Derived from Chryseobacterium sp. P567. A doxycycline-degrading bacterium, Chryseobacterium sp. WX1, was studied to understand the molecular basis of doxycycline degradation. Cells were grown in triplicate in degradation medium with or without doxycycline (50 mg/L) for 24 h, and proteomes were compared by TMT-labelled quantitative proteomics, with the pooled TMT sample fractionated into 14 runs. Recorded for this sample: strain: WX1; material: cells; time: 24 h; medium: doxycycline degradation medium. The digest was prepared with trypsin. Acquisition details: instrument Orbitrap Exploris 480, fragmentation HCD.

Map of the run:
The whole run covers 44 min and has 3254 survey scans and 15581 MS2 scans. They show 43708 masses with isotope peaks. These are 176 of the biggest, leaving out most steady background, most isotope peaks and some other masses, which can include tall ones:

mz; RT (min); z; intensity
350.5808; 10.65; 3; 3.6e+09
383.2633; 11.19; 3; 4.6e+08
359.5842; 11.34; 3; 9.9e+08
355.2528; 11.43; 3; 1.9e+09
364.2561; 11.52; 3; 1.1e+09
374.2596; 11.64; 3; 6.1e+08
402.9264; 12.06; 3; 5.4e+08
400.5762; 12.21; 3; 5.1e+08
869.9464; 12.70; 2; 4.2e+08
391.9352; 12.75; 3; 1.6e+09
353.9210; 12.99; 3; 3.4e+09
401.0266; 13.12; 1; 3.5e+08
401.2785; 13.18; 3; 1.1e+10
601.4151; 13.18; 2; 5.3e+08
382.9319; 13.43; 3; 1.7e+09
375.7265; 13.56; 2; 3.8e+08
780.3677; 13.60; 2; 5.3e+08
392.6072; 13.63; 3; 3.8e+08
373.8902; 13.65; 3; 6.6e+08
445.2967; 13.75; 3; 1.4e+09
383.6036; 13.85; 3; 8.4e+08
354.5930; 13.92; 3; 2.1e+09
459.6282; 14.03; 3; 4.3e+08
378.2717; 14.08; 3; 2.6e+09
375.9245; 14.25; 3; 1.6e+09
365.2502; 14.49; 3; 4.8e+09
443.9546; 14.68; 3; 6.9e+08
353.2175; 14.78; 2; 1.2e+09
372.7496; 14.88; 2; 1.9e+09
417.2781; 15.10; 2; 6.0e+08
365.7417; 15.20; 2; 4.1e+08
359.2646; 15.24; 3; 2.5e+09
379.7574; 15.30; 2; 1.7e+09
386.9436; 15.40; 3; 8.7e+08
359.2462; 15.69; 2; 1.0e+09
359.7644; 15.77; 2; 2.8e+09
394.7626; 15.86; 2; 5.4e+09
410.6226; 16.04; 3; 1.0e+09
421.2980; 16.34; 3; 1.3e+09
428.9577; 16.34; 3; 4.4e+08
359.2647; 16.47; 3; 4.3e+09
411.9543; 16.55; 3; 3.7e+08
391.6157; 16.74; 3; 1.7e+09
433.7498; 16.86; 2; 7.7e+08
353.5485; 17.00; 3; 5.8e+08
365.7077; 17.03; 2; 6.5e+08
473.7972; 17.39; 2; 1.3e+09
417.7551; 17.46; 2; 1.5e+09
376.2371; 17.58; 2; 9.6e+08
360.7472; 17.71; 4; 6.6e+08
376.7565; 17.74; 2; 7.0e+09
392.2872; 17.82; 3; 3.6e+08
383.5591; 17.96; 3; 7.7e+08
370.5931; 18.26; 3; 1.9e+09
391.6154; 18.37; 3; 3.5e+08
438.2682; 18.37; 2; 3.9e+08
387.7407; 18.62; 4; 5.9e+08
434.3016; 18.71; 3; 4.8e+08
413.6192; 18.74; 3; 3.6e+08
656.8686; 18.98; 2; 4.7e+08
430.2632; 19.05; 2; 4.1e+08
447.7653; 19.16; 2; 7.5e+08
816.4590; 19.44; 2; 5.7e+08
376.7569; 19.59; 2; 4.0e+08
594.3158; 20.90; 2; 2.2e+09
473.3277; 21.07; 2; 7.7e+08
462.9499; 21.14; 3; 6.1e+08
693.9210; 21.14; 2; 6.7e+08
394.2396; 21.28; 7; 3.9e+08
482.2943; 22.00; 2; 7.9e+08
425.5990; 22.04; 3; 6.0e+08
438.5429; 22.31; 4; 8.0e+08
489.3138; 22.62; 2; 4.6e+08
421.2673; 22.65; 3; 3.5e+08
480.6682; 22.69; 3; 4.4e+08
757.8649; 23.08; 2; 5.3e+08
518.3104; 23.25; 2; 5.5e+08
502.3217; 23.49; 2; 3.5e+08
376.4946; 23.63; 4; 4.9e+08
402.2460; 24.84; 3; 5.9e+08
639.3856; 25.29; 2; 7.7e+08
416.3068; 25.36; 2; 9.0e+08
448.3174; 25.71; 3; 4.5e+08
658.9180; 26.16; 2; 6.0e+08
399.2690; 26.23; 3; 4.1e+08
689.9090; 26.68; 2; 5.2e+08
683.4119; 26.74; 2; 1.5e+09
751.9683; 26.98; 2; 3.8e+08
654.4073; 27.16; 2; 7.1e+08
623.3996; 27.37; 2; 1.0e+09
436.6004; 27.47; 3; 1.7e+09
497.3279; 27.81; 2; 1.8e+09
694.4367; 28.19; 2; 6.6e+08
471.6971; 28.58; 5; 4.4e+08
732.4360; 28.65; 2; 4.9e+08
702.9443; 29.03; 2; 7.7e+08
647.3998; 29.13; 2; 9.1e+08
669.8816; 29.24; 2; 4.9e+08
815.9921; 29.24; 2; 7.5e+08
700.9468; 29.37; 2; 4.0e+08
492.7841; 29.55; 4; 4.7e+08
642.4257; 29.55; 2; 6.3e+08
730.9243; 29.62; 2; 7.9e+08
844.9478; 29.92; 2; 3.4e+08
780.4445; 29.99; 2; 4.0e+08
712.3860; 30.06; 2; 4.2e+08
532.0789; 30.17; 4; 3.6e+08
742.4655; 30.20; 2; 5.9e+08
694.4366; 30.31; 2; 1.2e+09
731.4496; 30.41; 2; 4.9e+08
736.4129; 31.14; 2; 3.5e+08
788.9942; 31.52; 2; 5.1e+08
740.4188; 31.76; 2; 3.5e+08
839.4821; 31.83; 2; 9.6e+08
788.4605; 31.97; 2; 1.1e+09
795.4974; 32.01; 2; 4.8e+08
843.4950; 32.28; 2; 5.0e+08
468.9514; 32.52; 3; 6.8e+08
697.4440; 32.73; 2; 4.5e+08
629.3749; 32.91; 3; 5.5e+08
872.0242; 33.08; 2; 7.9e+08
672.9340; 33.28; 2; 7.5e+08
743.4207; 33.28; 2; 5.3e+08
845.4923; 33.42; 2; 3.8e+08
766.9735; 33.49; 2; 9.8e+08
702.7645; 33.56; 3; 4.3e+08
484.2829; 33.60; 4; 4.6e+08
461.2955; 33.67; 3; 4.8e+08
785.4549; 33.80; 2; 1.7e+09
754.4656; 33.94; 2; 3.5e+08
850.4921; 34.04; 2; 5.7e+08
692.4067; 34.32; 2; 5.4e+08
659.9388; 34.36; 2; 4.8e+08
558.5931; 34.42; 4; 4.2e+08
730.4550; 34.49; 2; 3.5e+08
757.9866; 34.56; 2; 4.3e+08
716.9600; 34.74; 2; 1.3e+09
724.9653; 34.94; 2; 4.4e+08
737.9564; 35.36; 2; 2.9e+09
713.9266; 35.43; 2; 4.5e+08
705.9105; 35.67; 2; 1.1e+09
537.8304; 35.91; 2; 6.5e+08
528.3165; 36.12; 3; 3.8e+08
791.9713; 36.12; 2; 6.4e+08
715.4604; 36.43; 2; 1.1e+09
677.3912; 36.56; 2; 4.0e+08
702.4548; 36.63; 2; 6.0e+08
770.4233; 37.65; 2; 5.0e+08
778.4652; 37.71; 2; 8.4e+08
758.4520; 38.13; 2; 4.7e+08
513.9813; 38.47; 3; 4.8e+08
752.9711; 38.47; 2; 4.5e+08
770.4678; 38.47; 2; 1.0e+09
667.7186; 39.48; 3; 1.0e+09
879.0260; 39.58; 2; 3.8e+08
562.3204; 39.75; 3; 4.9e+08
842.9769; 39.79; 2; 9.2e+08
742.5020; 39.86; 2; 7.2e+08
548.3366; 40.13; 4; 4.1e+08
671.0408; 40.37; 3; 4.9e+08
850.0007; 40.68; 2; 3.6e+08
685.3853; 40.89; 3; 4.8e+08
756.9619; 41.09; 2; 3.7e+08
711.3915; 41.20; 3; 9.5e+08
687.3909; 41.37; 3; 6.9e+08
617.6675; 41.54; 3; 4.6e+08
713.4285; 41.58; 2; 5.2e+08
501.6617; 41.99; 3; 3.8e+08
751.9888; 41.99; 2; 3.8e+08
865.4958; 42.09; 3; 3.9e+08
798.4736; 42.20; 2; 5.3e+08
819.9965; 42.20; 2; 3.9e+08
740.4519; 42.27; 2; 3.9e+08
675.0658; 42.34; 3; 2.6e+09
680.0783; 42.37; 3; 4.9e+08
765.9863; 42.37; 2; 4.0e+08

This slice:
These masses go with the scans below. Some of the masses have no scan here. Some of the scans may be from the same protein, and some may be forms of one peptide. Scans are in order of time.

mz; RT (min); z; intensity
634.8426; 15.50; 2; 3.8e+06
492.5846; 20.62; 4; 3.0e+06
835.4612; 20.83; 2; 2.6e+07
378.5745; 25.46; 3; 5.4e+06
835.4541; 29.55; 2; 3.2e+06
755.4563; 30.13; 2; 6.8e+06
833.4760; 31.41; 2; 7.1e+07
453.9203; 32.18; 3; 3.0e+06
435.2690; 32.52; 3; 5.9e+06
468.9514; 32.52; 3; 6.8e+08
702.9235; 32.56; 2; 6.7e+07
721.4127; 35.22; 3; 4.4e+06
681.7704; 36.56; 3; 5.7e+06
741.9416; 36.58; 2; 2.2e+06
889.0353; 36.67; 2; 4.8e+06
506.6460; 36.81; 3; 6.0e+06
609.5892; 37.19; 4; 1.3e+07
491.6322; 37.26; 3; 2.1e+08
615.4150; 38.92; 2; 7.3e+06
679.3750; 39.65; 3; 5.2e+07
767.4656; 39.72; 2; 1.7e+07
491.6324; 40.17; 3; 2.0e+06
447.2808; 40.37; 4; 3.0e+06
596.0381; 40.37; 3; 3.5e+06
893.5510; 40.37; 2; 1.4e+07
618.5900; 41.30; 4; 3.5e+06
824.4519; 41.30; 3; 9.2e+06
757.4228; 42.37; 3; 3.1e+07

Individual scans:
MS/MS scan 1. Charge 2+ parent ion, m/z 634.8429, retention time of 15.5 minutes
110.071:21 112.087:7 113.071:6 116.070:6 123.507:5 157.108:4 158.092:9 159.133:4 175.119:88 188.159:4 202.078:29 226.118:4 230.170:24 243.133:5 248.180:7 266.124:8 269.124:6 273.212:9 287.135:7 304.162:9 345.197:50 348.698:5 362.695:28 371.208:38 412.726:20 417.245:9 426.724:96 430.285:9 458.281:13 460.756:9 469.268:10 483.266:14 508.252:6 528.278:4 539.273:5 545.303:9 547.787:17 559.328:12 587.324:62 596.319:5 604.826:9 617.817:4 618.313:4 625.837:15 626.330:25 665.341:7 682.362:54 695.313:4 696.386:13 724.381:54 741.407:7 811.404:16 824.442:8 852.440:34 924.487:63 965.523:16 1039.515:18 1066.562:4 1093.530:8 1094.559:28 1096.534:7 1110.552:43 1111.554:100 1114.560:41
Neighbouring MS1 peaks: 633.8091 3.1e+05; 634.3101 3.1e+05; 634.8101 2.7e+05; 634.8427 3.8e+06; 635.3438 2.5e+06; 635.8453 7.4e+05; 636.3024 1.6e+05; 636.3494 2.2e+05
Sequences that fit:
- [TMT6plex]-DLEHQIER (prob. 90%)
- [TMT6plex]-DLEHQLER (prob. 10%)
Source protein: CBS domain-containing protein (EU348_18830, A0A411DS05, Chryseobacterium indologenes)
Explained peaks (first sequence): 426.724: b5 2+, 175.119: y1, 924.487: y7, 587.324: b3, 682.362: y5, 724.381: b4, 345.197: b1, 852.440: b5, 362.695: b4 2+, 1094.559: b7, 626.330: precursor-NH3 2+, 230.170: cleaved tag, 110.071: immonium H, 547.787: b7 2+, 811.404: y6, 965.523: b6, 625.837: precursor-H2O 2+, 483.266: b6 2+, 458.281: b2, 696.386: a4, 559.328: a3, 417.245: y3, 304.162: y2, 545.303: y4, 430.285: a2, 158.092: y1-NH3, 824.442: a5, 266.124: HQ internal, 287.135: y2-NH3, 112.087: immonium R-NH3, 665.341: y5-NH3, 508.252: LEHQ internal, 539.273: b7-NH3 2+, 243.133: LE internal, 528.278: y4-NH3, 157.108: y1-H2O

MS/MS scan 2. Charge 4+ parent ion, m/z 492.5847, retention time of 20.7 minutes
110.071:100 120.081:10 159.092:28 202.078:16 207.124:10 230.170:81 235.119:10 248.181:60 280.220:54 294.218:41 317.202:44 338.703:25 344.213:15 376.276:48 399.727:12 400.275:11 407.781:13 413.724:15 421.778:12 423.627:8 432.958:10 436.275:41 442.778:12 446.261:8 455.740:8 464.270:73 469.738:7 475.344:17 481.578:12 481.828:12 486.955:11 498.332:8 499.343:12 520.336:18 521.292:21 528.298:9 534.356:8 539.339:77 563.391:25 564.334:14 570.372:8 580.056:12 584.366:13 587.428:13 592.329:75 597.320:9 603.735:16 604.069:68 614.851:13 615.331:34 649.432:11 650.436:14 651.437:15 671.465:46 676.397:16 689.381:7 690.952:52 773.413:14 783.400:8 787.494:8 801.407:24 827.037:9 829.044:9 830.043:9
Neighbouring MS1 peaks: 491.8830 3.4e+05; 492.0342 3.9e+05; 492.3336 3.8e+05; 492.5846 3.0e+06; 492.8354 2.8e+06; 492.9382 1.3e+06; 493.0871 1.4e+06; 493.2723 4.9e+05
Sequences that fit: unassigned

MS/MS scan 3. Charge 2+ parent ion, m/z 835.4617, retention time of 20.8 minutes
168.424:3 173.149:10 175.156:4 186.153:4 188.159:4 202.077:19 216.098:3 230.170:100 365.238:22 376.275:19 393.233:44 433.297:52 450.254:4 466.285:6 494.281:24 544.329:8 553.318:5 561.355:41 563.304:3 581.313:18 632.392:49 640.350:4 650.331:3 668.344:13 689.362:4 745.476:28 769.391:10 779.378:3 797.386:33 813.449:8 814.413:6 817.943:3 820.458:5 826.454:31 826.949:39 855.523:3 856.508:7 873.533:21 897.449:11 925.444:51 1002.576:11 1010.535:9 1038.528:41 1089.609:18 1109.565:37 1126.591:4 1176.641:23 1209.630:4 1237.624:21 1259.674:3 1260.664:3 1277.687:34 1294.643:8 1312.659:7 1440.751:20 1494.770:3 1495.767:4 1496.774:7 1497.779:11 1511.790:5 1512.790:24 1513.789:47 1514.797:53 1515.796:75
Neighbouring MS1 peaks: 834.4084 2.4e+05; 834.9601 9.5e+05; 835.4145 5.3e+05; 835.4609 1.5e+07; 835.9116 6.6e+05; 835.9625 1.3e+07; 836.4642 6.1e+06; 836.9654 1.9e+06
Sequences that fit:
- [TMT6plex]-YTSSEQLAQGK[TMT6plex] (prob. 99%)
Source protein: C-type cytochrome (EU348_13440, A0A411DP32, Chryseobacterium indologenes)
Explained peaks: 230.170: cleaved tag, 433.297: y2, 925.444: b6, 632.392: y4, 393.233: b1, 1038.528: b7, 561.355: y3, 826.949: precursor-NH3 2+, 1109.565: b8, 1277.687: y10, 797.386: b5, 826.454: precursor-H2O 2+, 745.476: y5, 494.281: b2, 1176.641: y9, 365.238: a1, 873.533: y6, 1237.624: b9, 376.275: y1, 581.313: b3, 1089.609: y8, 668.344: b4, 1002.576: y7, 897.449: a6, 769.391: a5, 1010.535: a7, 544.329: y3-NH3, 1294.643: b10, 856.508: y6-NH3, 466.285: a2, 553.318: a3, 1209.630: a9, 640.350: a4, 1260.664: y10-NH3, 779.378: b5-H2O, 650.331: b4-H2O, 563.304: b3-H2O, 1259.674: y10-H2O

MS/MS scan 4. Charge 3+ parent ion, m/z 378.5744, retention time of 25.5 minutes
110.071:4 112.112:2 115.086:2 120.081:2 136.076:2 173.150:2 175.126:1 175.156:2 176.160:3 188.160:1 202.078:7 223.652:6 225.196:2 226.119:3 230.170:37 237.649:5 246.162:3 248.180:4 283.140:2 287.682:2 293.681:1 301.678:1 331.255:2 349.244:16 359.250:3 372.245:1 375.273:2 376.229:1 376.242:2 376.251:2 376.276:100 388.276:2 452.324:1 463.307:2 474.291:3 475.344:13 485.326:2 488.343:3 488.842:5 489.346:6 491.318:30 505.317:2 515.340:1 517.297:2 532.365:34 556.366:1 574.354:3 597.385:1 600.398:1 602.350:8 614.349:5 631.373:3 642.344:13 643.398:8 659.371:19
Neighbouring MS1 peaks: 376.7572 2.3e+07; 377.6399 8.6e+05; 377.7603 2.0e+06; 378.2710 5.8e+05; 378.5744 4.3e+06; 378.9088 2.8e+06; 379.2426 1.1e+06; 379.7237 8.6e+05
Sequences that fit: no confident match

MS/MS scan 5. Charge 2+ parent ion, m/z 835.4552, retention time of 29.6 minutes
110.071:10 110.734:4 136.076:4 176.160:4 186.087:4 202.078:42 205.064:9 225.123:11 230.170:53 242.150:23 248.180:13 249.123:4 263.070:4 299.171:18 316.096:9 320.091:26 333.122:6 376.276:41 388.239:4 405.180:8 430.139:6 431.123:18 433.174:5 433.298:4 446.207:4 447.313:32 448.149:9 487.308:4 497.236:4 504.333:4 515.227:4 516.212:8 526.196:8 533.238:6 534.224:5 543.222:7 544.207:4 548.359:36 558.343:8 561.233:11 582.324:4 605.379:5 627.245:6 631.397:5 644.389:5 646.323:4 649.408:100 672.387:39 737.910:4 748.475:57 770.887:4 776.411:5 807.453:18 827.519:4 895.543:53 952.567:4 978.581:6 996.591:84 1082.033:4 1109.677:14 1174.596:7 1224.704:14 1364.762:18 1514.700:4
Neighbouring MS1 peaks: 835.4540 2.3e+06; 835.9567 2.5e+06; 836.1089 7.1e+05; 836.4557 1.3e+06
Sequences that fit:
- IQGM[Oxidation]DITFVTTAK[TMT6plex] (prob. 99%)
Source protein: Large ribosomal subunit protein uL5 (rplE, A0A411DNG2, Chryseobacterium indologenes)
Explained peaks: 649.408: y4, 996.591: y7, 748.475: y5, 895.543: y6, 230.170: cleaved tag, 376.276: y1, 548.359: y3, 447.313: y2, 320.091: GM[Oxidation]D internal, 242.150: b2, 299.171: b3, 1364.762: y11-CH4SO, 1109.677: y8, 1224.704: y9, 561.233: b5, 225.123: b2-NH3, 448.149: QGM[Oxidation]D internal, 205.064: GM[Oxidation] internal, 543.222: b5-H2O, 533.238: a5, 333.122: QGM[Oxidation] internal, 978.581: y7-H2O, 433.174: GM[Oxidation]DI internal, 631.397: y4-H2O, 544.207: b5-NH3, 249.123: TF internal, 446.207: b4, 263.070: M[Oxidation]D internal, 186.087: QG internal, 497.236: b5-CH4SO

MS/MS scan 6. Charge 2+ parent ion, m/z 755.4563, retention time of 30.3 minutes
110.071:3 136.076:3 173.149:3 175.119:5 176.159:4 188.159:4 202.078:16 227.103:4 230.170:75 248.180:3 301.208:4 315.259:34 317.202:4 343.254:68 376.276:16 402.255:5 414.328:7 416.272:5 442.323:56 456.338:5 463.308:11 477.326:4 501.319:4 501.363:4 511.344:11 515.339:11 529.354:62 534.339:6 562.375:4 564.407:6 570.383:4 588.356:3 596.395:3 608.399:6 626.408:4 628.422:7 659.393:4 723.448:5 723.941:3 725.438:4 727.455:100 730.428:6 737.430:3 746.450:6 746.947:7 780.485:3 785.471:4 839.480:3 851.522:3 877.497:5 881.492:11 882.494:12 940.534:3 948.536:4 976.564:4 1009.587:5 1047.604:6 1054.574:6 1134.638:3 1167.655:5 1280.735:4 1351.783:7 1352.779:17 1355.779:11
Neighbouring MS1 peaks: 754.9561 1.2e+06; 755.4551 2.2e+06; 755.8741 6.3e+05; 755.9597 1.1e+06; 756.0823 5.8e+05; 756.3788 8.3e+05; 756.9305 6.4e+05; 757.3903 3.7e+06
Sequences that fit:
- [TMT6plex]-ATVSAAFVASK[TMT6plex] (prob. 90%)
Source protein: Hemin receptor (EU348_08330, A0A411DLN4, Chryseobacterium indologenes)
Explained peaks: 230.170: cleaved tag, 376.276: y1, 463.308: y2, 746.947: precursor-NH3 2+, 746.450: precursor-H2O 2+, 730.428: b6, 534.339: y3, 1047.604: b9, 1009.587: y8, 877.497: b7, 402.255: b2, 301.208: b1, 976.564: b8, 501.319: b3, 659.393: b5, 780.485: y5, 851.522: y6, 588.356: b4, 1134.638: b10

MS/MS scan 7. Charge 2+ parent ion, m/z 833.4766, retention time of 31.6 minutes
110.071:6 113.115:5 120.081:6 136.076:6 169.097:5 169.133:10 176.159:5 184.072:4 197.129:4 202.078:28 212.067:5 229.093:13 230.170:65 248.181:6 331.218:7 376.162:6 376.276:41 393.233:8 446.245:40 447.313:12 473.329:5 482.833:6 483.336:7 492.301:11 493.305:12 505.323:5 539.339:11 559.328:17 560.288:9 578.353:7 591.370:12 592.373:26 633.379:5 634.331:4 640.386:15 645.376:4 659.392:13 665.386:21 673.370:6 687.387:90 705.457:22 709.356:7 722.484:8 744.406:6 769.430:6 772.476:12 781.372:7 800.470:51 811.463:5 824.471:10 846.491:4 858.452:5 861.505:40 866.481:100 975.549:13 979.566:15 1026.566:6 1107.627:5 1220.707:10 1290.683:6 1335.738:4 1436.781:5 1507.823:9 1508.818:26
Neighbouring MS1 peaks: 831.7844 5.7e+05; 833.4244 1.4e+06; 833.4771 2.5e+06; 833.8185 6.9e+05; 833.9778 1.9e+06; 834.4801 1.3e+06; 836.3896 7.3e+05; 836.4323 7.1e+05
Sequences that fit:
- [TMT6plex]-TDLQIPETYK[TMT6plex] (prob. 99%)
Source protein: TolC family protein (EU348_18555, A0A411DRT3, Chryseobacterium indologenes)
Explained peaks: 866.481: y5, 687.387: b4, 230.170: cleaved tag, 800.470: b5, 376.276: y1, 446.245: b2, 559.328: b3, 979.566: y6, 640.386: y3, 659.392: a4, 772.476: a5, 539.339: y2, 824.471: precursor-H2O 2+, 1220.707: y8, 331.218: b1, 136.076: immonium Y, 1026.566: b7, 1290.683: b9, 769.430: y4, 1107.627: y7, 1335.738: y9

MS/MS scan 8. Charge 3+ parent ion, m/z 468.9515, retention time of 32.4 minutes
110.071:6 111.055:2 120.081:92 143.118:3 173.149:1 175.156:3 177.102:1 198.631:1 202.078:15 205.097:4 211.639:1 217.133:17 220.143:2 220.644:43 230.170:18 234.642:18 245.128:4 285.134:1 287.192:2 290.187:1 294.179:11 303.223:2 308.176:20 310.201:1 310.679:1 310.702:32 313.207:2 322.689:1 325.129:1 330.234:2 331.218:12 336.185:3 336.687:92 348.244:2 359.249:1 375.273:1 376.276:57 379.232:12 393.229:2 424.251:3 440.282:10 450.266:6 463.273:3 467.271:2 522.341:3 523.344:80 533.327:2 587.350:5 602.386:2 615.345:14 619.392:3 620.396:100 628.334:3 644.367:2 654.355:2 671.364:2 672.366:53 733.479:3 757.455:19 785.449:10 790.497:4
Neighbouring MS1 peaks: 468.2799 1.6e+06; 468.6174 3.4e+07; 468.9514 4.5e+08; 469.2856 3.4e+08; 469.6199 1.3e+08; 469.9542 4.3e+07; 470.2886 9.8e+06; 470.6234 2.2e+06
Sequences that fit:
- [TMT6plex]-THFGLPFK[TMT6plex] (prob. 99%)
Source protein: Large ribosomal subunit protein uL5 (rplE, A0A411DNG2, Chryseobacterium indologenes)
Explained peaks: 620.396: y3, 336.687: b4 2+, 120.081: immonium F, 523.344: y2, 376.276: y1, 672.366: b4, 310.702: y3 2+, 308.176: b3 2+, 757.455: a5, 230.170: cleaved tag, 234.642: b2 2+, 217.133: PF-CO internal, 615.345: b3, 331.218: b1, 440.282: a2, 785.449: b5, 110.071: immonium H, 450.266: b2-H2O, 587.350: a3, 205.097: FG internal, 245.128: PF internal, 790.497: y5, 463.273: precursor-NH3 3+, 733.479: y4, 303.223: a1, 644.367: a4, 393.229: b5 2+, 602.386: y3-H2O, 654.355: b4-H2O, 285.134: HF internal, 177.102: FG-CO internal, 359.249: y1-NH3

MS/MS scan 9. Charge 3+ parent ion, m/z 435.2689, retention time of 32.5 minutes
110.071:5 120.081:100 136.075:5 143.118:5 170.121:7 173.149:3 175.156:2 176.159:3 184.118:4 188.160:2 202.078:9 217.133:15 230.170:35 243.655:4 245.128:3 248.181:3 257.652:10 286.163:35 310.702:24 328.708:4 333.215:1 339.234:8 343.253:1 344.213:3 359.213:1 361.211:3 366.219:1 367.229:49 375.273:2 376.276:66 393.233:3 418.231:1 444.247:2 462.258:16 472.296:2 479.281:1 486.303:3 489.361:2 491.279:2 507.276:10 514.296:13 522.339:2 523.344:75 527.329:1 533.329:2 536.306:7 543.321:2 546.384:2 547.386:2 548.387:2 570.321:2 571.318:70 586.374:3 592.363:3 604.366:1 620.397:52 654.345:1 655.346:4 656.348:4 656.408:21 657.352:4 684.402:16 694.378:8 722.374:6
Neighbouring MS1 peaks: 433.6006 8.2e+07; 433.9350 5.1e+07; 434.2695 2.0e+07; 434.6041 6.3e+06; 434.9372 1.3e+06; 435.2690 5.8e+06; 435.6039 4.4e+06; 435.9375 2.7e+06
Compared with scan 8, this peptide measures about 101.05 Da lighter. The two peak together, so the shorter may have broken off the longer in the ion source. The peaks in common include scan 8's y1, y2, y3 and y3 2+. Shifted by that mass, divided by the ion's charge: that scan's b2 2+ to 184.118 (b1 2+ here), b3 to 514.296 (b2 here), b3 2+ to 257.652 (b2 2+ here), b4 to 571.318 (b3 here), b4 2+ to 286.163 (b3 2+ here).
Sequences that fit:
- [TMT6plex]-HFGLPFK[TMT6plex] (prob. 95%)
Source protein: Large ribosomal subunit protein uL5 (rplE, A0A411DNG2, Chryseobacterium indologenes)
Explained peaks: 120.081: immonium F, 523.344: y2, 571.318: b3, 376.276: y1, 620.397: y3, 367.229: b1, 230.170: cleaved tag, 286.163: b3 2+, 310.702: y3 2+, 656.408: a4, 684.402: b4, 217.133: PF-CO internal, 514.296: b2, 257.652: b2 2+, 339.234: a1, 110.071: immonium H, 184.118: b1 2+, 486.303: a2, 245.128: PF internal, 543.321: a3

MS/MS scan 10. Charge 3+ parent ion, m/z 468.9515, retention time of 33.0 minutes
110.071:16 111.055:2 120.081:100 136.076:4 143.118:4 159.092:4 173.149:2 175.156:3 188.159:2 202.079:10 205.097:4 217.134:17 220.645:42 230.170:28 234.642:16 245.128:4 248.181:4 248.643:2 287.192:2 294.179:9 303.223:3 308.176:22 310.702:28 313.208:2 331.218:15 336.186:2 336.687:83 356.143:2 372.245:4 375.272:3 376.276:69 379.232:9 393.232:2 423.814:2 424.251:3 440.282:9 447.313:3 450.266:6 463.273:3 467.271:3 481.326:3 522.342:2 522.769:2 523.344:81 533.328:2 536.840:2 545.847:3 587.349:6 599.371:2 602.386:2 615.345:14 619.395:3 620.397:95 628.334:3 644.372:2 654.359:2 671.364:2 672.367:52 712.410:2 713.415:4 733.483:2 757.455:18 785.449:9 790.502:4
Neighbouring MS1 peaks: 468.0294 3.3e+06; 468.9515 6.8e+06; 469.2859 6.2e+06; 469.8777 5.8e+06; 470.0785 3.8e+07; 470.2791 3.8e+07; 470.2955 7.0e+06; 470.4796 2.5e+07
Same precursor as scan 8. Shared peaks include scan 8's b5, b5 2+, y1, y2, y3, y3 2+, y4 and y5.
Sequences that fit:
- [TMT6plex]-THFGLPFK[TMT6plex] (prob. 99%)
Source protein: Large ribosomal subunit protein uL5 (rplE, A0A411DNG2, Chryseobacterium indologenes)
Explained peaks: 120.081: immonium F, 620.397: y3, 336.687: b4 2+, 523.344: y2, 376.276: y1, 672.367: b4, 230.170: cleaved tag, 310.702: y3 2+, 308.176: b3 2+, 757.455: a5, 217.134: PF-CO internal, 110.071: immonium H, 234.642: b2 2+, 331.218: b1, 615.345: b3, 440.282: a2, 785.449: b5, 450.266: b2-H2O, 587.349: a3, 205.097: FG internal, 790.502: y5, 245.128: PF internal, 303.223: a1, 463.273: precursor-NH3 3+, 733.483: y4, 644.372: a4, 393.232: b5 2+, 602.386: y3-H2O, 654.359: b4-H2O

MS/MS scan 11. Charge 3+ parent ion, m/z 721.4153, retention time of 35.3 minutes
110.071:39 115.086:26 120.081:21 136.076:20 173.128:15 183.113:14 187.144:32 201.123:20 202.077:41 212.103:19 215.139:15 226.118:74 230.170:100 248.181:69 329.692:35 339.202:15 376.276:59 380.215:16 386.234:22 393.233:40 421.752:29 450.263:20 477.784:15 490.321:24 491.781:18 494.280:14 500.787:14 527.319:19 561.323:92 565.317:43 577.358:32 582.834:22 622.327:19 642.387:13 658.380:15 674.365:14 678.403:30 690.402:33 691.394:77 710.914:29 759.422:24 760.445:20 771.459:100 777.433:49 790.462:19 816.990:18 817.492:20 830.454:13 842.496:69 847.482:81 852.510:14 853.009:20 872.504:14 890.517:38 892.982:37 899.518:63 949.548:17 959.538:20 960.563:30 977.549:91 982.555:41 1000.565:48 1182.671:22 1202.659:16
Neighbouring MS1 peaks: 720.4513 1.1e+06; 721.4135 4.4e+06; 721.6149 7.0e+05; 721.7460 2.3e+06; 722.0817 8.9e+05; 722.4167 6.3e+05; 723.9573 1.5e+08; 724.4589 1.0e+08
Sequences that fit:
- [TMT6plex]-YPSISLSPQIGVNSNK[TMT6plex] (prob. 99%)
Source protein: TolC family protein (EU348_18555, A0A411DRT3, Chryseobacterium indologenes)
Explained peaks: 230.170: cleaved tag, 977.549: b7, 847.482: y6, 691.394: y4, 376.276: y1, 777.433: b5, 393.233: b1, 890.517: b6, 690.402: b4, 960.563: y7, 759.422: b5-H2O, 490.321: y2, 959.538: b7-H2O, 136.076: immonium Y, 790.462: y5, 1202.659: b9, 339.202: PQI internal, 674.365: y4-NH3, 872.504: b6-H2O, 830.454: y6-NH3

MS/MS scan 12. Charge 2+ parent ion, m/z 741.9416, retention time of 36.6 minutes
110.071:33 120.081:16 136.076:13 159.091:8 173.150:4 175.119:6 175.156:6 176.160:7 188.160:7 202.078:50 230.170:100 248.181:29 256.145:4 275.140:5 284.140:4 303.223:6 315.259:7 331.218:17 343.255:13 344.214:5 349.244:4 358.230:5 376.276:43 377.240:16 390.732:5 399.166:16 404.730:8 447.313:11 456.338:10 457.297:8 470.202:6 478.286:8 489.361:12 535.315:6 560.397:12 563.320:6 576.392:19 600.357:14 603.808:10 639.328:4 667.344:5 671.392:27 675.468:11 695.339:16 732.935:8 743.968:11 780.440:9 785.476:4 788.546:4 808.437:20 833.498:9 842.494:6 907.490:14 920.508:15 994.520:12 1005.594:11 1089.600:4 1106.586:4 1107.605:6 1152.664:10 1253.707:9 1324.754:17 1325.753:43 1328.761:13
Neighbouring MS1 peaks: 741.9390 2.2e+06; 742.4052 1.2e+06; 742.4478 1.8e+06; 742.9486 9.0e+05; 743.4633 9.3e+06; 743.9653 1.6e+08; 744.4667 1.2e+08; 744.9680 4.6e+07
Sequences that fit:
- [TMT6plex]-TFGC[Carbamidomethyl]IVSLK[TMT6plex] (prob. 99%)
Source protein: TonB-dependent receptor (EU348_10060, A0A411DMJ7, Chryseobacterium indologenes)
Explained peaks: 230.170: cleaved tag, 376.276: y1, 576.392: y3, 331.218: b1, 120.081: immonium F, 695.339: b4, 907.490: b6, 994.520: b7, 489.361: y2, 1005.594: y7, 1152.664: y8, 732.935: precursor-H2O 2+, 478.286: b2, 303.223: a1, 1107.605: b8, 667.344: a4, 788.546: y5, 1089.600: b8-H2O

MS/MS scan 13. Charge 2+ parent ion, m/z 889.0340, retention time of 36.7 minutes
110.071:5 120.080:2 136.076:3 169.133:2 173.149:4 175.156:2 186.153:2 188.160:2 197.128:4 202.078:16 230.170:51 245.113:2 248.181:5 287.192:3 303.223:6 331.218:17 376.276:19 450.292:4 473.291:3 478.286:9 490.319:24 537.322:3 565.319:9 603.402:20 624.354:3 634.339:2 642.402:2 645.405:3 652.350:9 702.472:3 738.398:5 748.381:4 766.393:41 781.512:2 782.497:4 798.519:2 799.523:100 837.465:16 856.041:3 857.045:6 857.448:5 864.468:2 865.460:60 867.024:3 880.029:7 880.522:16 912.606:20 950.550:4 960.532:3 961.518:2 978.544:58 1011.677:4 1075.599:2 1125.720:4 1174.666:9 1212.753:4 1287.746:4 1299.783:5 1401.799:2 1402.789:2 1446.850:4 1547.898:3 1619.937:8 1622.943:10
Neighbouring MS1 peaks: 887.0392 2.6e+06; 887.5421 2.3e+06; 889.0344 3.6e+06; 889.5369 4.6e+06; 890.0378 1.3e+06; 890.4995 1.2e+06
Sequences that fit:
- [TMT6plex]-TFSSNVIPVINK[TMT6plex] (prob. 99%)
Source protein: CBS domain-containing protein (EU348_18830, A0A411DS05, Chryseobacterium indologenes)
Explained peaks: 799.523: y5, 865.460: b6, 978.544: b7, 230.170: cleaved tag, 766.393: b5, 490.319: y2, 603.402: y3, 912.606: y6, 376.276: y1, 331.218: b1, 880.522: precursor-NH3 2+, 837.465: a6, 652.350: b4, 478.286: b2, 565.319: b3, 1174.666: b9, 880.029: precursor-H2O 2+, 303.223: a1, 1299.783: y10, 738.398: a5, 1011.677: y7, 950.550: a7, 1287.746: b10, 1446.850: y11, 782.497: y5-NH3, 1125.720: y8, 450.292: a2, 1212.753: y9, 748.381: b5-H2O, 197.128: PV internal, 624.354: a4, 537.322: a3, 960.532: b7-H2O, 473.291: y2-NH3, 702.472: y4, 961.518: b7-NH3, 1401.799: b11, 169.133: PV-CO internal, 120.080: immonium F, 634.339: b4-H2O, 1075.599: b8

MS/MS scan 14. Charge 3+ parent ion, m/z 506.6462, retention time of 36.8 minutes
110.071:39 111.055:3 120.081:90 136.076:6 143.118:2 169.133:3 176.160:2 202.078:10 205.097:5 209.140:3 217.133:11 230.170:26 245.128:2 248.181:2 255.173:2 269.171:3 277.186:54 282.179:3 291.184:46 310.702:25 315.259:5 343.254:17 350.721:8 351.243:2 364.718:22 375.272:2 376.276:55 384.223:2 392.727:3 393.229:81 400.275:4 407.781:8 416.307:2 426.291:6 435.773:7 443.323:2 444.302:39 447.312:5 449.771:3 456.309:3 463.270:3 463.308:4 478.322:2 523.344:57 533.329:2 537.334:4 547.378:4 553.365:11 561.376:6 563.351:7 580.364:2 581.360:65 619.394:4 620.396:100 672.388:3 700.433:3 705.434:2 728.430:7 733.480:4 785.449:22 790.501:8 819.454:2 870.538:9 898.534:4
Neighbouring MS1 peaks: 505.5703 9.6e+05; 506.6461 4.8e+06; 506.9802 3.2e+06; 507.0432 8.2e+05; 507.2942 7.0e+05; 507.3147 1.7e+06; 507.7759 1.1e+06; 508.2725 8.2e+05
Compared with scan 8, this peptide measures about 113.08 Da heavier. Recurring here: that scan's y1, y2, y3, y3 2+, y4 and y5. Shifted by that mass, divided by the ion's charge: that scan's b1 to 444.302 (b2 here), b2 2+ to 291.184 (b3 2+ here), b3 to 728.430 (b4 here), b3 2+ to 364.718 (b4 2+ here), b4 to 785.449 (b5 here).
Sequences that fit:
- [TMT6plex]-LTHFGLPFK[TMT6plex] (prob. 99%)
Source protein: Large ribosomal subunit protein uL5 (rplE, A0A411DNG2, Chryseobacterium indologenes)
Explained peaks: 620.396: y3, 120.081: immonium F, 393.229: b5 2+, 581.360: b3, 523.344: y2, 376.276: y1, 291.184: b3 2+, 444.302: b2, 110.071: immonium H, 230.170: cleaved tag, 310.702: y3 2+, 364.718: b4 2+, 785.449: b5, 343.254: b1, 553.365: a3, 217.133: PF-CO internal, 870.538: a6, 790.501: y5, 728.430: b4, 563.351: b3-H2O, 426.291: b2-H2O, 315.259: a1, 205.097: FG internal, 898.534: b6, 733.480: y4, 282.179: b3-H2O 2+, 700.433: a4, 449.771: b6 2+, 245.128: PF internal, 416.307: a2, 384.223: b5-H2O 2+

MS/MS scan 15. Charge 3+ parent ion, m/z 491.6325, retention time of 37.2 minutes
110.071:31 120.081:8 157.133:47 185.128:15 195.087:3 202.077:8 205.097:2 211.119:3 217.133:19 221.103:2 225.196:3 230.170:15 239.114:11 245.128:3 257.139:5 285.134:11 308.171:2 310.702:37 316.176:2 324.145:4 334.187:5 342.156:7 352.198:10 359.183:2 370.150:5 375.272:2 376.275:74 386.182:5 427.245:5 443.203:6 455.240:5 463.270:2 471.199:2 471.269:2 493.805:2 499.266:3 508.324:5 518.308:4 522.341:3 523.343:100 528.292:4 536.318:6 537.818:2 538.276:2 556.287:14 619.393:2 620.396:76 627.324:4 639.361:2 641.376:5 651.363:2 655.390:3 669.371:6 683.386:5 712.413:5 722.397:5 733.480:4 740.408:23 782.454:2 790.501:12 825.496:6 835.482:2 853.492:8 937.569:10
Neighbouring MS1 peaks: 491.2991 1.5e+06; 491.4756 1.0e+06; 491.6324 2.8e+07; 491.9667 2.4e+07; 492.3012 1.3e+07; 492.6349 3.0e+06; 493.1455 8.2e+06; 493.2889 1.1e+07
Against scan 14, the neutral mass is about 45.04 Da lighter. Recurring here: that scan's y1, y2, y3, y3 2+, y4 and y5. Shifted by that mass, divided by the ion's charge: scan 14's b3 to 536.318 (b5 here), b4 to 683.386 (b6 here), b5 to 740.408 (b7 here), b6 to 853.492 (b8 here), b6 2+ to 427.245 (b8 2+ here).
Sequences that fit:
- ALLTHFGLPFK[TMT6plex] (prob. 99%)
Source protein: Large ribosomal subunit protein uL5 (rplE, A0A411DNG2, Chryseobacterium indologenes)
Explained peaks: 523.343: y2, 620.396: y3, 376.275: y1, 157.133: a2, 310.702: y3 2+, 110.071: immonium H, 740.408: b7, 217.133: PF-CO internal, 185.128: b2, 230.170: cleaved tag, 790.501: y5, 239.114: TH internal, 285.134: HF internal, 937.569: y6, 352.198: LTH internal, 120.081: immonium F, 853.492: b8, 342.156: HFG internal, 443.203: THFG internal, 825.496: a8, 536.318: b5, 508.324: a5, 427.245: b8 2+, 722.397: b7-H2O, 683.386: b6, 334.187: LTH-H2O internal, 386.182: THF internal, 455.240: HFGL internal, 257.139: HF-CO internal, 712.413: a7, 733.480: y4, 518.308: b5-H2O, 245.128: PF internal, 499.266: LTHF internal, 211.119: TH-CO internal, 655.390: a6, 537.818: y7 2+, 221.103: TH-H2O internal, 205.097: FG internal, 835.482: b8-H2O

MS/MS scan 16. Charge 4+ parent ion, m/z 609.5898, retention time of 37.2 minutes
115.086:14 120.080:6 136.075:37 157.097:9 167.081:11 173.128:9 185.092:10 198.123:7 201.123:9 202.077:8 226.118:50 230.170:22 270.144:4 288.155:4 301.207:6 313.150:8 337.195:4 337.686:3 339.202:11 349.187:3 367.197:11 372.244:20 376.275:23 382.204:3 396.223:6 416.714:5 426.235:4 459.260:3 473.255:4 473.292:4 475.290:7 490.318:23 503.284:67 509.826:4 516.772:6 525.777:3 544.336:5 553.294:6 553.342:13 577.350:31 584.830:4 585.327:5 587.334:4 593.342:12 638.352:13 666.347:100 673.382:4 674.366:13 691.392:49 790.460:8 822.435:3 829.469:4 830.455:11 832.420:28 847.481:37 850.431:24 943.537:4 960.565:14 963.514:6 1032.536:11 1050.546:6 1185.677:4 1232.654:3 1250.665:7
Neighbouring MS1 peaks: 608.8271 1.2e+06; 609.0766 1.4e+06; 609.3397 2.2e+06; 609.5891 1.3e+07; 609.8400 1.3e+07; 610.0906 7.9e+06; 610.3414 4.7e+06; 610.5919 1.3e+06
Against scan 11, this peptide measures about 273.11 Da heavier. The peaks in common include that scan's y1, y2, y4, y5, y6 and y7. Shifted by that mass: scan 11's b1 to 666.347 (b4 here), b4 to 963.514 (b7 here), b5 to 1050.546 (b8 here), b7 to 1250.665 (b10 here).
Sequences that fit:
- [TMT6plex]-AAMYPSISLSPQIGVNSNK[TMT6plex] (prob. 99%)
Source protein: TolC family protein (EU348_18555, A0A411DRT3, Chryseobacterium indologenes)
Explained peaks: 666.347: b4, 503.284: b3, 226.118: PQ internal, 691.392: y4, 847.481: y6, 136.075: immonium Y, 577.350: y3, 832.420: b6-H2O, 850.431: b6, 490.318: y2, 376.275: y1, 230.170: cleaved tag, 372.244: b2, 960.565: y7, 638.352: a4, 674.366: y4-NH3, 593.342: y9 2+, 830.455: y6-NH3, 339.202: PQI internal, 167.081: PS-H2O internal, 185.092: PS internal, 173.128: SI-CO internal, 157.097: GV internal, 201.123: SI internal, 313.150: SPQ internal, 790.460: y5, 198.123: PQ-CO internal, 1250.665: b10, 475.290: a3, 396.223: PQIG internal, 963.514: b7, 1050.546: b8, 301.207: b1, 585.327: PSISLS internal, 673.382: y4-H2O, 584.830: y9-NH3 2+, 288.155: SIS internal, 1185.677: y9, 337.195: y4-H2O 2+, 426.235: LSPQ internal, 943.537: y7-NH3, 473.292: y2-NH3, 829.469: y6-H2O, 270.144: SIS-H2O internal, 1232.654: b10-H2O, 337.686: y4-NH3 2+, 822.435: a6

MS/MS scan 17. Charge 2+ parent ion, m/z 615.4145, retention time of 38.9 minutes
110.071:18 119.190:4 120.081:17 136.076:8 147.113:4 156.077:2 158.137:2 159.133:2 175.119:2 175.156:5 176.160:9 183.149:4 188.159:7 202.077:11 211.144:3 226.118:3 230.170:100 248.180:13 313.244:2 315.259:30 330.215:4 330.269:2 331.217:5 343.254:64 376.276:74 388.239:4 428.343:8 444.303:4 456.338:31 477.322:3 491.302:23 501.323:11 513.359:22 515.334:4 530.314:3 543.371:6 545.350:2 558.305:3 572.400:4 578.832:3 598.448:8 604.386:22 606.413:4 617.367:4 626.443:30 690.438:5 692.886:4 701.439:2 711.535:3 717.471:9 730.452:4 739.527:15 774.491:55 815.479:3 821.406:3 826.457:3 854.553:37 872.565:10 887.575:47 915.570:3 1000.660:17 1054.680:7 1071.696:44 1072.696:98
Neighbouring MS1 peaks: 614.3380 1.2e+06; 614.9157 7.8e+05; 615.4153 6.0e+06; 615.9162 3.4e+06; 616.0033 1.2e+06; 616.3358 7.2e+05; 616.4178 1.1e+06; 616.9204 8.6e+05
Sequences that fit:
- [TMT6plex]-LIGLIDK[TMT6plex] (prob. 85%)
Source protein: TolC family protein (EU348_18555, A0A411DRT3, Chryseobacterium indologenes)
Explained peaks: 230.170: cleaved tag, 376.276: y1, 343.254: b1, 774.491: y5, 887.575: y6, 854.553: b6, 456.338: b2, 315.259: a1, 626.443: b4, 491.302: y2, 513.359: b3, 604.386: y3, 739.527: b5, 717.471: y4, 598.448: a4, 428.343: a2, 606.413: precursor-H2O 2+, 711.535: a5

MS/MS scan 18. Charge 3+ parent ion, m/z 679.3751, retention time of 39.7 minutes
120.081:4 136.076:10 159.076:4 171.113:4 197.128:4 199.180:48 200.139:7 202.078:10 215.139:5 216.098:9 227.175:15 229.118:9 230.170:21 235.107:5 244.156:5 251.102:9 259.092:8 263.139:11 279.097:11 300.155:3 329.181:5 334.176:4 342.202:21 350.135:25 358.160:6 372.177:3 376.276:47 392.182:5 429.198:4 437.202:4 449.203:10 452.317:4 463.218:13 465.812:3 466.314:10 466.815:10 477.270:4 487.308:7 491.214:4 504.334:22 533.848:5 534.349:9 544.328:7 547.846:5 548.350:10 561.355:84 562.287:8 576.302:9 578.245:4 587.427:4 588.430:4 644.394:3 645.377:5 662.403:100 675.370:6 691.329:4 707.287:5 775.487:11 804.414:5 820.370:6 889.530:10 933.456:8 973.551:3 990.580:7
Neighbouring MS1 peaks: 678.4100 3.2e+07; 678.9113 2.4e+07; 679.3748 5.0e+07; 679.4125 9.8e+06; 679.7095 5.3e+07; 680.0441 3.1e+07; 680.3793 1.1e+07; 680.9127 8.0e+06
Sequences that fit:
- IIDYAVEELTNITGQK[TMT6plex] (prob. 99%)
Source protein: Large ribosomal subunit protein uL5 (rplE, A0A411DNG2, Chryseobacterium indologenes)
Explained peaks: 662.403: y4, 561.355: y3, 199.180: a2, 376.276: y1, 350.135: DYA internal, 504.334: y2, 230.170: cleaved tag, 342.202: b3, 227.175: b2, 463.218: IDYA internal, 279.097: DY internal, 775.487: y5, 889.530: y6, 136.076: immonium Y, 449.203: DYAV internal, 576.302: b5, 216.098: TN internal, 229.118: ID internal, 251.102: DY-CO internal, 933.456: b8, 259.092: EE internal, 990.580: y7, 487.308: y2-NH3, 544.328: y3-NH3, 675.370: b6, 358.160: VEE internal, 215.139: LT internal, 392.182: IDY internal, 329.181: LTN internal, 235.107: YA internal, 804.414: b7, 645.377: y4-NH3, 244.156: y2-NH3 2+, 171.113: AV internal, 429.198: AVEE internal, 159.076: TG internal, 334.176: YAV internal, 197.128: LT-H2O internal, 644.394: y4-H2O, 973.551: y7-NH3, 372.177: EEL internal, 300.155: AVE internal

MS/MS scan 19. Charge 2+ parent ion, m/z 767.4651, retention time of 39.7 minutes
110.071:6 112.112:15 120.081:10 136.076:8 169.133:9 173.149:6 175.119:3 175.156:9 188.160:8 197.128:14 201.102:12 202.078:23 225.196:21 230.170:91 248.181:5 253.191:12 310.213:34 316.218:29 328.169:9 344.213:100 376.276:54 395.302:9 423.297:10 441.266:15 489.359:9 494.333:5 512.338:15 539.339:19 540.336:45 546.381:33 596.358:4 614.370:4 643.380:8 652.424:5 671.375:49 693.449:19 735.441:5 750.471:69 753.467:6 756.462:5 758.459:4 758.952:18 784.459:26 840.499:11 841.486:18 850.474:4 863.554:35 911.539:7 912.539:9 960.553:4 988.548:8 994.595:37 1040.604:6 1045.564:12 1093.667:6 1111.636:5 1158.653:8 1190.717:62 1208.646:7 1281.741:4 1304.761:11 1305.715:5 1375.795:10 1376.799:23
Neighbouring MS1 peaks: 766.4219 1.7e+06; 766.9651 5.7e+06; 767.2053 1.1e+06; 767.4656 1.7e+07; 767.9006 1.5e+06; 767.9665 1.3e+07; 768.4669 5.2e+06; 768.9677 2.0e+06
Sequences that fit:
- [TMT6plex]-NPVMIGFGIK[TMT6plex] (prob. 99%)
Source protein: Tryptophan synthase alpha chain (trpA, A0A411DLU7, Chryseobacterium indologenes)
Explained peaks: 344.213: b1, 230.170: cleaved tag, 750.471: y5, 1190.717: y9, 376.276: y1, 671.375: b4, 540.336: b3, 994.595: y7, 863.554: y6, 546.381: y3, 316.218: a1, 784.459: b5, 693.449: y4, 758.952: precursor-NH3 2+, 841.486: b6, 441.266: b2, 512.338: a3, 197.128: PV internal, 1045.564: b8, 120.081: immonium F, 489.359: y2, 328.169: PVM internal, 169.133: PV-CO internal, 643.380: a4, 988.548: b7, 1158.653: b9, 1093.667: y8, 756.462: a5, 960.553: a7, 758.459: precursor-H2O 2+

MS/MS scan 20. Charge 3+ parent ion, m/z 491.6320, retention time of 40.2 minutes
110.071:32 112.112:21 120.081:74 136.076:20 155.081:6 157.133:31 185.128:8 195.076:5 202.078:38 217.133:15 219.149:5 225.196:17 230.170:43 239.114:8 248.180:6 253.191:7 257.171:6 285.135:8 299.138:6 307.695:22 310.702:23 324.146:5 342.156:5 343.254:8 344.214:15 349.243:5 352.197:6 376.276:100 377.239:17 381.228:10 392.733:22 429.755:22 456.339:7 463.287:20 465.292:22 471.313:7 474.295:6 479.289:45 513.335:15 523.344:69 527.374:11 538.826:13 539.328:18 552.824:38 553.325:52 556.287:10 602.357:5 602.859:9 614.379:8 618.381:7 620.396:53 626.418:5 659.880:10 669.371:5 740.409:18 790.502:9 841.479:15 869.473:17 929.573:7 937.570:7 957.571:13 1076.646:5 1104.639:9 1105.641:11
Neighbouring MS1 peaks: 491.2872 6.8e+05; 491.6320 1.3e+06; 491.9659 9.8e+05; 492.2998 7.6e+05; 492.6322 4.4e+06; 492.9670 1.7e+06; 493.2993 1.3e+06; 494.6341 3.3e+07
Same precursor as scan 15, but 3 min later. Shared peaks include scan 15's b2, b7, y1, y2, y3, y3 2+, y5 and y6.
Sequences that fit:
- ALLTHFGLPFK[TMT6plex] (prob. 99%)
Source protein: Large ribosomal subunit protein uL5 (rplE, A0A411DNG2, Chryseobacterium indologenes)
Explained peaks: 376.276: y1, 120.081: immonium F, 523.344: y2, 620.396: y3, 230.170: cleaved tag, 110.071: immonium H, 157.133: a2, 310.702: y3 2+, 740.409: b7, 790.502: y5, 185.128: b2, 937.570: y6, 352.197: LTH internal, 342.156: HFG internal

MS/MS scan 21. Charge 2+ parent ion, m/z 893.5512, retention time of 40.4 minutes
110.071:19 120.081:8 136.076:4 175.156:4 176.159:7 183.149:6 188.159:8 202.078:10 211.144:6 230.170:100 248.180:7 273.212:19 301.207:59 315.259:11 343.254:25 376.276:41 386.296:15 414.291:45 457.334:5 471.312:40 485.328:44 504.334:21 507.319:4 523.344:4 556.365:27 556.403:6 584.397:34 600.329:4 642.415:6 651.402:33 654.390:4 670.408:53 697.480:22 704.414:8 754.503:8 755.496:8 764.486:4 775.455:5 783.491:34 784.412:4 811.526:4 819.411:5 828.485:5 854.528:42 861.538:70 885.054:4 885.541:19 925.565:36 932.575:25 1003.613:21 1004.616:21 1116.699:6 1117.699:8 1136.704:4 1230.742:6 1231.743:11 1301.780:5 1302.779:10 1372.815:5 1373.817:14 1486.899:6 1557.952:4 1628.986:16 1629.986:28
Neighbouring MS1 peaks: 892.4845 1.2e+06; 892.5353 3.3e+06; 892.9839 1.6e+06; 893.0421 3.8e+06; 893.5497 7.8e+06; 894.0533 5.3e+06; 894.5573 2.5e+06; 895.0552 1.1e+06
Sequences that fit:
- [TMT6plex]-AIAANLAAPIFQK[TMT6plex] (prob. 99%)
Source protein: TolC family protein (EU348_18555, A0A411DRT3, Chryseobacterium indologenes)
Explained peaks: 230.170: cleaved tag, 861.538: y5, 301.207: b1, 670.408: b5, 414.291: b2, 485.328: b3, 854.528: b7, 376.276: y1, 925.565: b8, 783.491: b6, 651.402: y3, 556.365: b4, 932.575: y6, 1004.616: b9-H2O, 504.334: y2, 1003.613: y7, 273.212: a1, 386.296: a2, 120.081: immonium F, 1117.699: b10-H2O, 755.496: a6, 642.415: a5, 1116.699: y8, 211.144: PI internal, 1230.742: y9, 183.149: PI-CO internal, 1301.780: y10, 457.334: a3, 1372.815: y11, 764.486: y4

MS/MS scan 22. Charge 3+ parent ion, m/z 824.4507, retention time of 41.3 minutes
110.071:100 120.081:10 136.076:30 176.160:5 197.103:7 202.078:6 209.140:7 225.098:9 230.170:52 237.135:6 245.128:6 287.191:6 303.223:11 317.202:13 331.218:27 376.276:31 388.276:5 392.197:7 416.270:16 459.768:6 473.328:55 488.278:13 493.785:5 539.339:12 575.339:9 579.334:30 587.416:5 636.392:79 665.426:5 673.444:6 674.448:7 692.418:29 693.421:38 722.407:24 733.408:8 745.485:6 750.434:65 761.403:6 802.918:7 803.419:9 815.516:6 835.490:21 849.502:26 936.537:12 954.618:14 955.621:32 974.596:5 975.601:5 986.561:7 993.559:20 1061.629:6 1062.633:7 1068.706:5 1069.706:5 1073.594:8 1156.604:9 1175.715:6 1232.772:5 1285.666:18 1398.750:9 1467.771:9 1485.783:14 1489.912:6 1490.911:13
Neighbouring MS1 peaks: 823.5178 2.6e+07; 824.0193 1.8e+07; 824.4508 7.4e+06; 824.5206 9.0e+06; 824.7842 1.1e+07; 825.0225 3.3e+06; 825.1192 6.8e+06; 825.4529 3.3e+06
Sequences that fit:
- [TMT6plex]-TPFFITGYELSHVNPYK[TMT6plex] (prob. 99%)
Source protein: 3',5'-cyclic-nucleotide phosphodiesterase (EU348_07400, A0A411DKX1, Chryseobacterium indologenes)
Explained peaks: 110.071: immonium H, 636.392: y3, 750.434: y4, 230.170: cleaved tag, 376.276: y1, 136.076: immonium Y, 331.218: b1, 849.502: y5, 722.407: b4, 835.490: b5, 993.559: b7, 1285.666: b9, 1485.783: b11, 539.339: y2, 936.537: b6, 303.223: a1, 120.081: immonium F, 1398.750: b10, 575.339: b3, 1467.771: b11-H2O, 803.419: b12-H2O 2+ M+1, 225.098: SH internal, 733.408: y4-NH3, 1073.594: y7, 209.140: HV-CO internal, 197.103: SH-CO internal, 986.561: y6, 392.197: PFF internal, 802.918: b12-H2O 2+, 237.135: HV internal, 245.128: PF internal, 493.785: y6 2+

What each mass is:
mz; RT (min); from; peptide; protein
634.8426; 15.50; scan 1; [TMT6plex]-DLEHQIER; CBS domain-containing protein (A0A411DS05)
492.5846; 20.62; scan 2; unknown; -
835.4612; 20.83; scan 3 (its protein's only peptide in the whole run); [TMT6plex]-YTSSEQLAQGK[TMT6plex]; C-type cytochrome (A0A411DP32) (rests on one peptide)
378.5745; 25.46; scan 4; unknown; -
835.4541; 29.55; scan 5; IQGM[Oxidation]DITFVTTAK[TMT6plex]; rplE
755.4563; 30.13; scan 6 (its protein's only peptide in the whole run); [TMT6plex]-ATVSAAFVASK[TMT6plex]; Hemin receptor (A0A411DLN4) (rests on one peptide)
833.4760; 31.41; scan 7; [TMT6plex]-TDLQIPETYK[TMT6plex]; TolC family protein (A0A411DRT3)
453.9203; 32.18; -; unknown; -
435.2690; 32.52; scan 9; [TMT6plex]-HFGLPFK[TMT6plex]; rplE
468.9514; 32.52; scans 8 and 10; [TMT6plex]-THFGLPFK[TMT6plex]; rplE
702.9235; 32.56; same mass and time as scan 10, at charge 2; [TMT6plex]-THFGLPFK[TMT6plex]; rplE
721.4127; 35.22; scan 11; [TMT6plex]-YPSISLSPQIGVNSNK[TMT6plex]; TolC family protein (A0A411DRT3)
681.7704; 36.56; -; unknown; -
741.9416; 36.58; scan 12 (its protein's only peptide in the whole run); [TMT6plex]-TFGC[Carbamidomethyl]IVSLK[TMT6plex]; TonB-dependent receptor (A0A411DMJ7) (rests on one peptide)
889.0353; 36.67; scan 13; [TMT6plex]-TFSSNVIPVINK[TMT6plex]; CBS domain-containing protein (A0A411DS05)
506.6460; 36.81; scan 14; [TMT6plex]-LTHFGLPFK[TMT6plex]; rplE
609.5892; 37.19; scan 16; [TMT6plex]-AAMYPSISLSPQIGVNSNK[TMT6plex]; TolC family protein (A0A411DRT3)
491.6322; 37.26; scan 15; ALLTHFGLPFK[TMT6plex]; rplE
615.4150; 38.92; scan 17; [TMT6plex]-LIGLIDK[TMT6plex]; TolC family protein (A0A411DRT3)
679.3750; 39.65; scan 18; IIDYAVEELTNITGQK[TMT6plex]; rplE
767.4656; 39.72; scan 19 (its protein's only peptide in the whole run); [TMT6plex]-NPVMIGFGIK[TMT6plex]; trpA (rests on one peptide)
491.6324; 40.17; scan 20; ALLTHFGLPFK[TMT6plex]; rplE
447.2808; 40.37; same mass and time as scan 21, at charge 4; [TMT6plex]-AIAANLAAPIFQK[TMT6plex]; TolC family protein (A0A411DRT3)
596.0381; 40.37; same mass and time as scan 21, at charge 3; [TMT6plex]-AIAANLAAPIFQK[TMT6plex]; TolC family protein (A0A411DRT3)
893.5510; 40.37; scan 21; [TMT6plex]-AIAANLAAPIFQK[TMT6plex]; TolC family protein (A0A411DRT3)
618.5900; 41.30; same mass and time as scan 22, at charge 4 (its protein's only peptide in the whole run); [TMT6plex]-TPFFITGYELSHVNPYK[TMT6plex]; 3',5'-cyclic-nucleotide phosphodiesterase (A0A411DKX1) (rests on one peptide)
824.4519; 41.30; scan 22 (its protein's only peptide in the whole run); [TMT6plex]-TPFFITGYELSHVNPYK[TMT6plex]; 3',5'-cyclic-nucleotide phosphodiesterase (A0A411DKX1) (rests on one peptide)
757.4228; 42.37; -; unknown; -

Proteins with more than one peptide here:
- Scans 1 and 13: 2 peptides of CBS domain-containing protein (EU348_18830, A0A411DS05, Chryseobacterium indologenes). These scans cover residues 62-69 and 87-98 of its 217 residues.
- Scans 5, 8, 9, 10, 14, 15, 18 and 20: 6 peptides of Large ribosomal subunit protein uL5 (rplE, A0A411DNG2, Chryseobacterium indologenes). These scans cover residues 52-67, 152-164 and 171-181 of its 183 residues.
- Scans 7, 11, 16, 17 and 21: 5 peptides of TolC family protein (EU348_18555, A0A411DRT3, Chryseobacterium indologenes). These scans cover residues 31-40, 63-69, 313-331 and 345-357 of its 471 residues.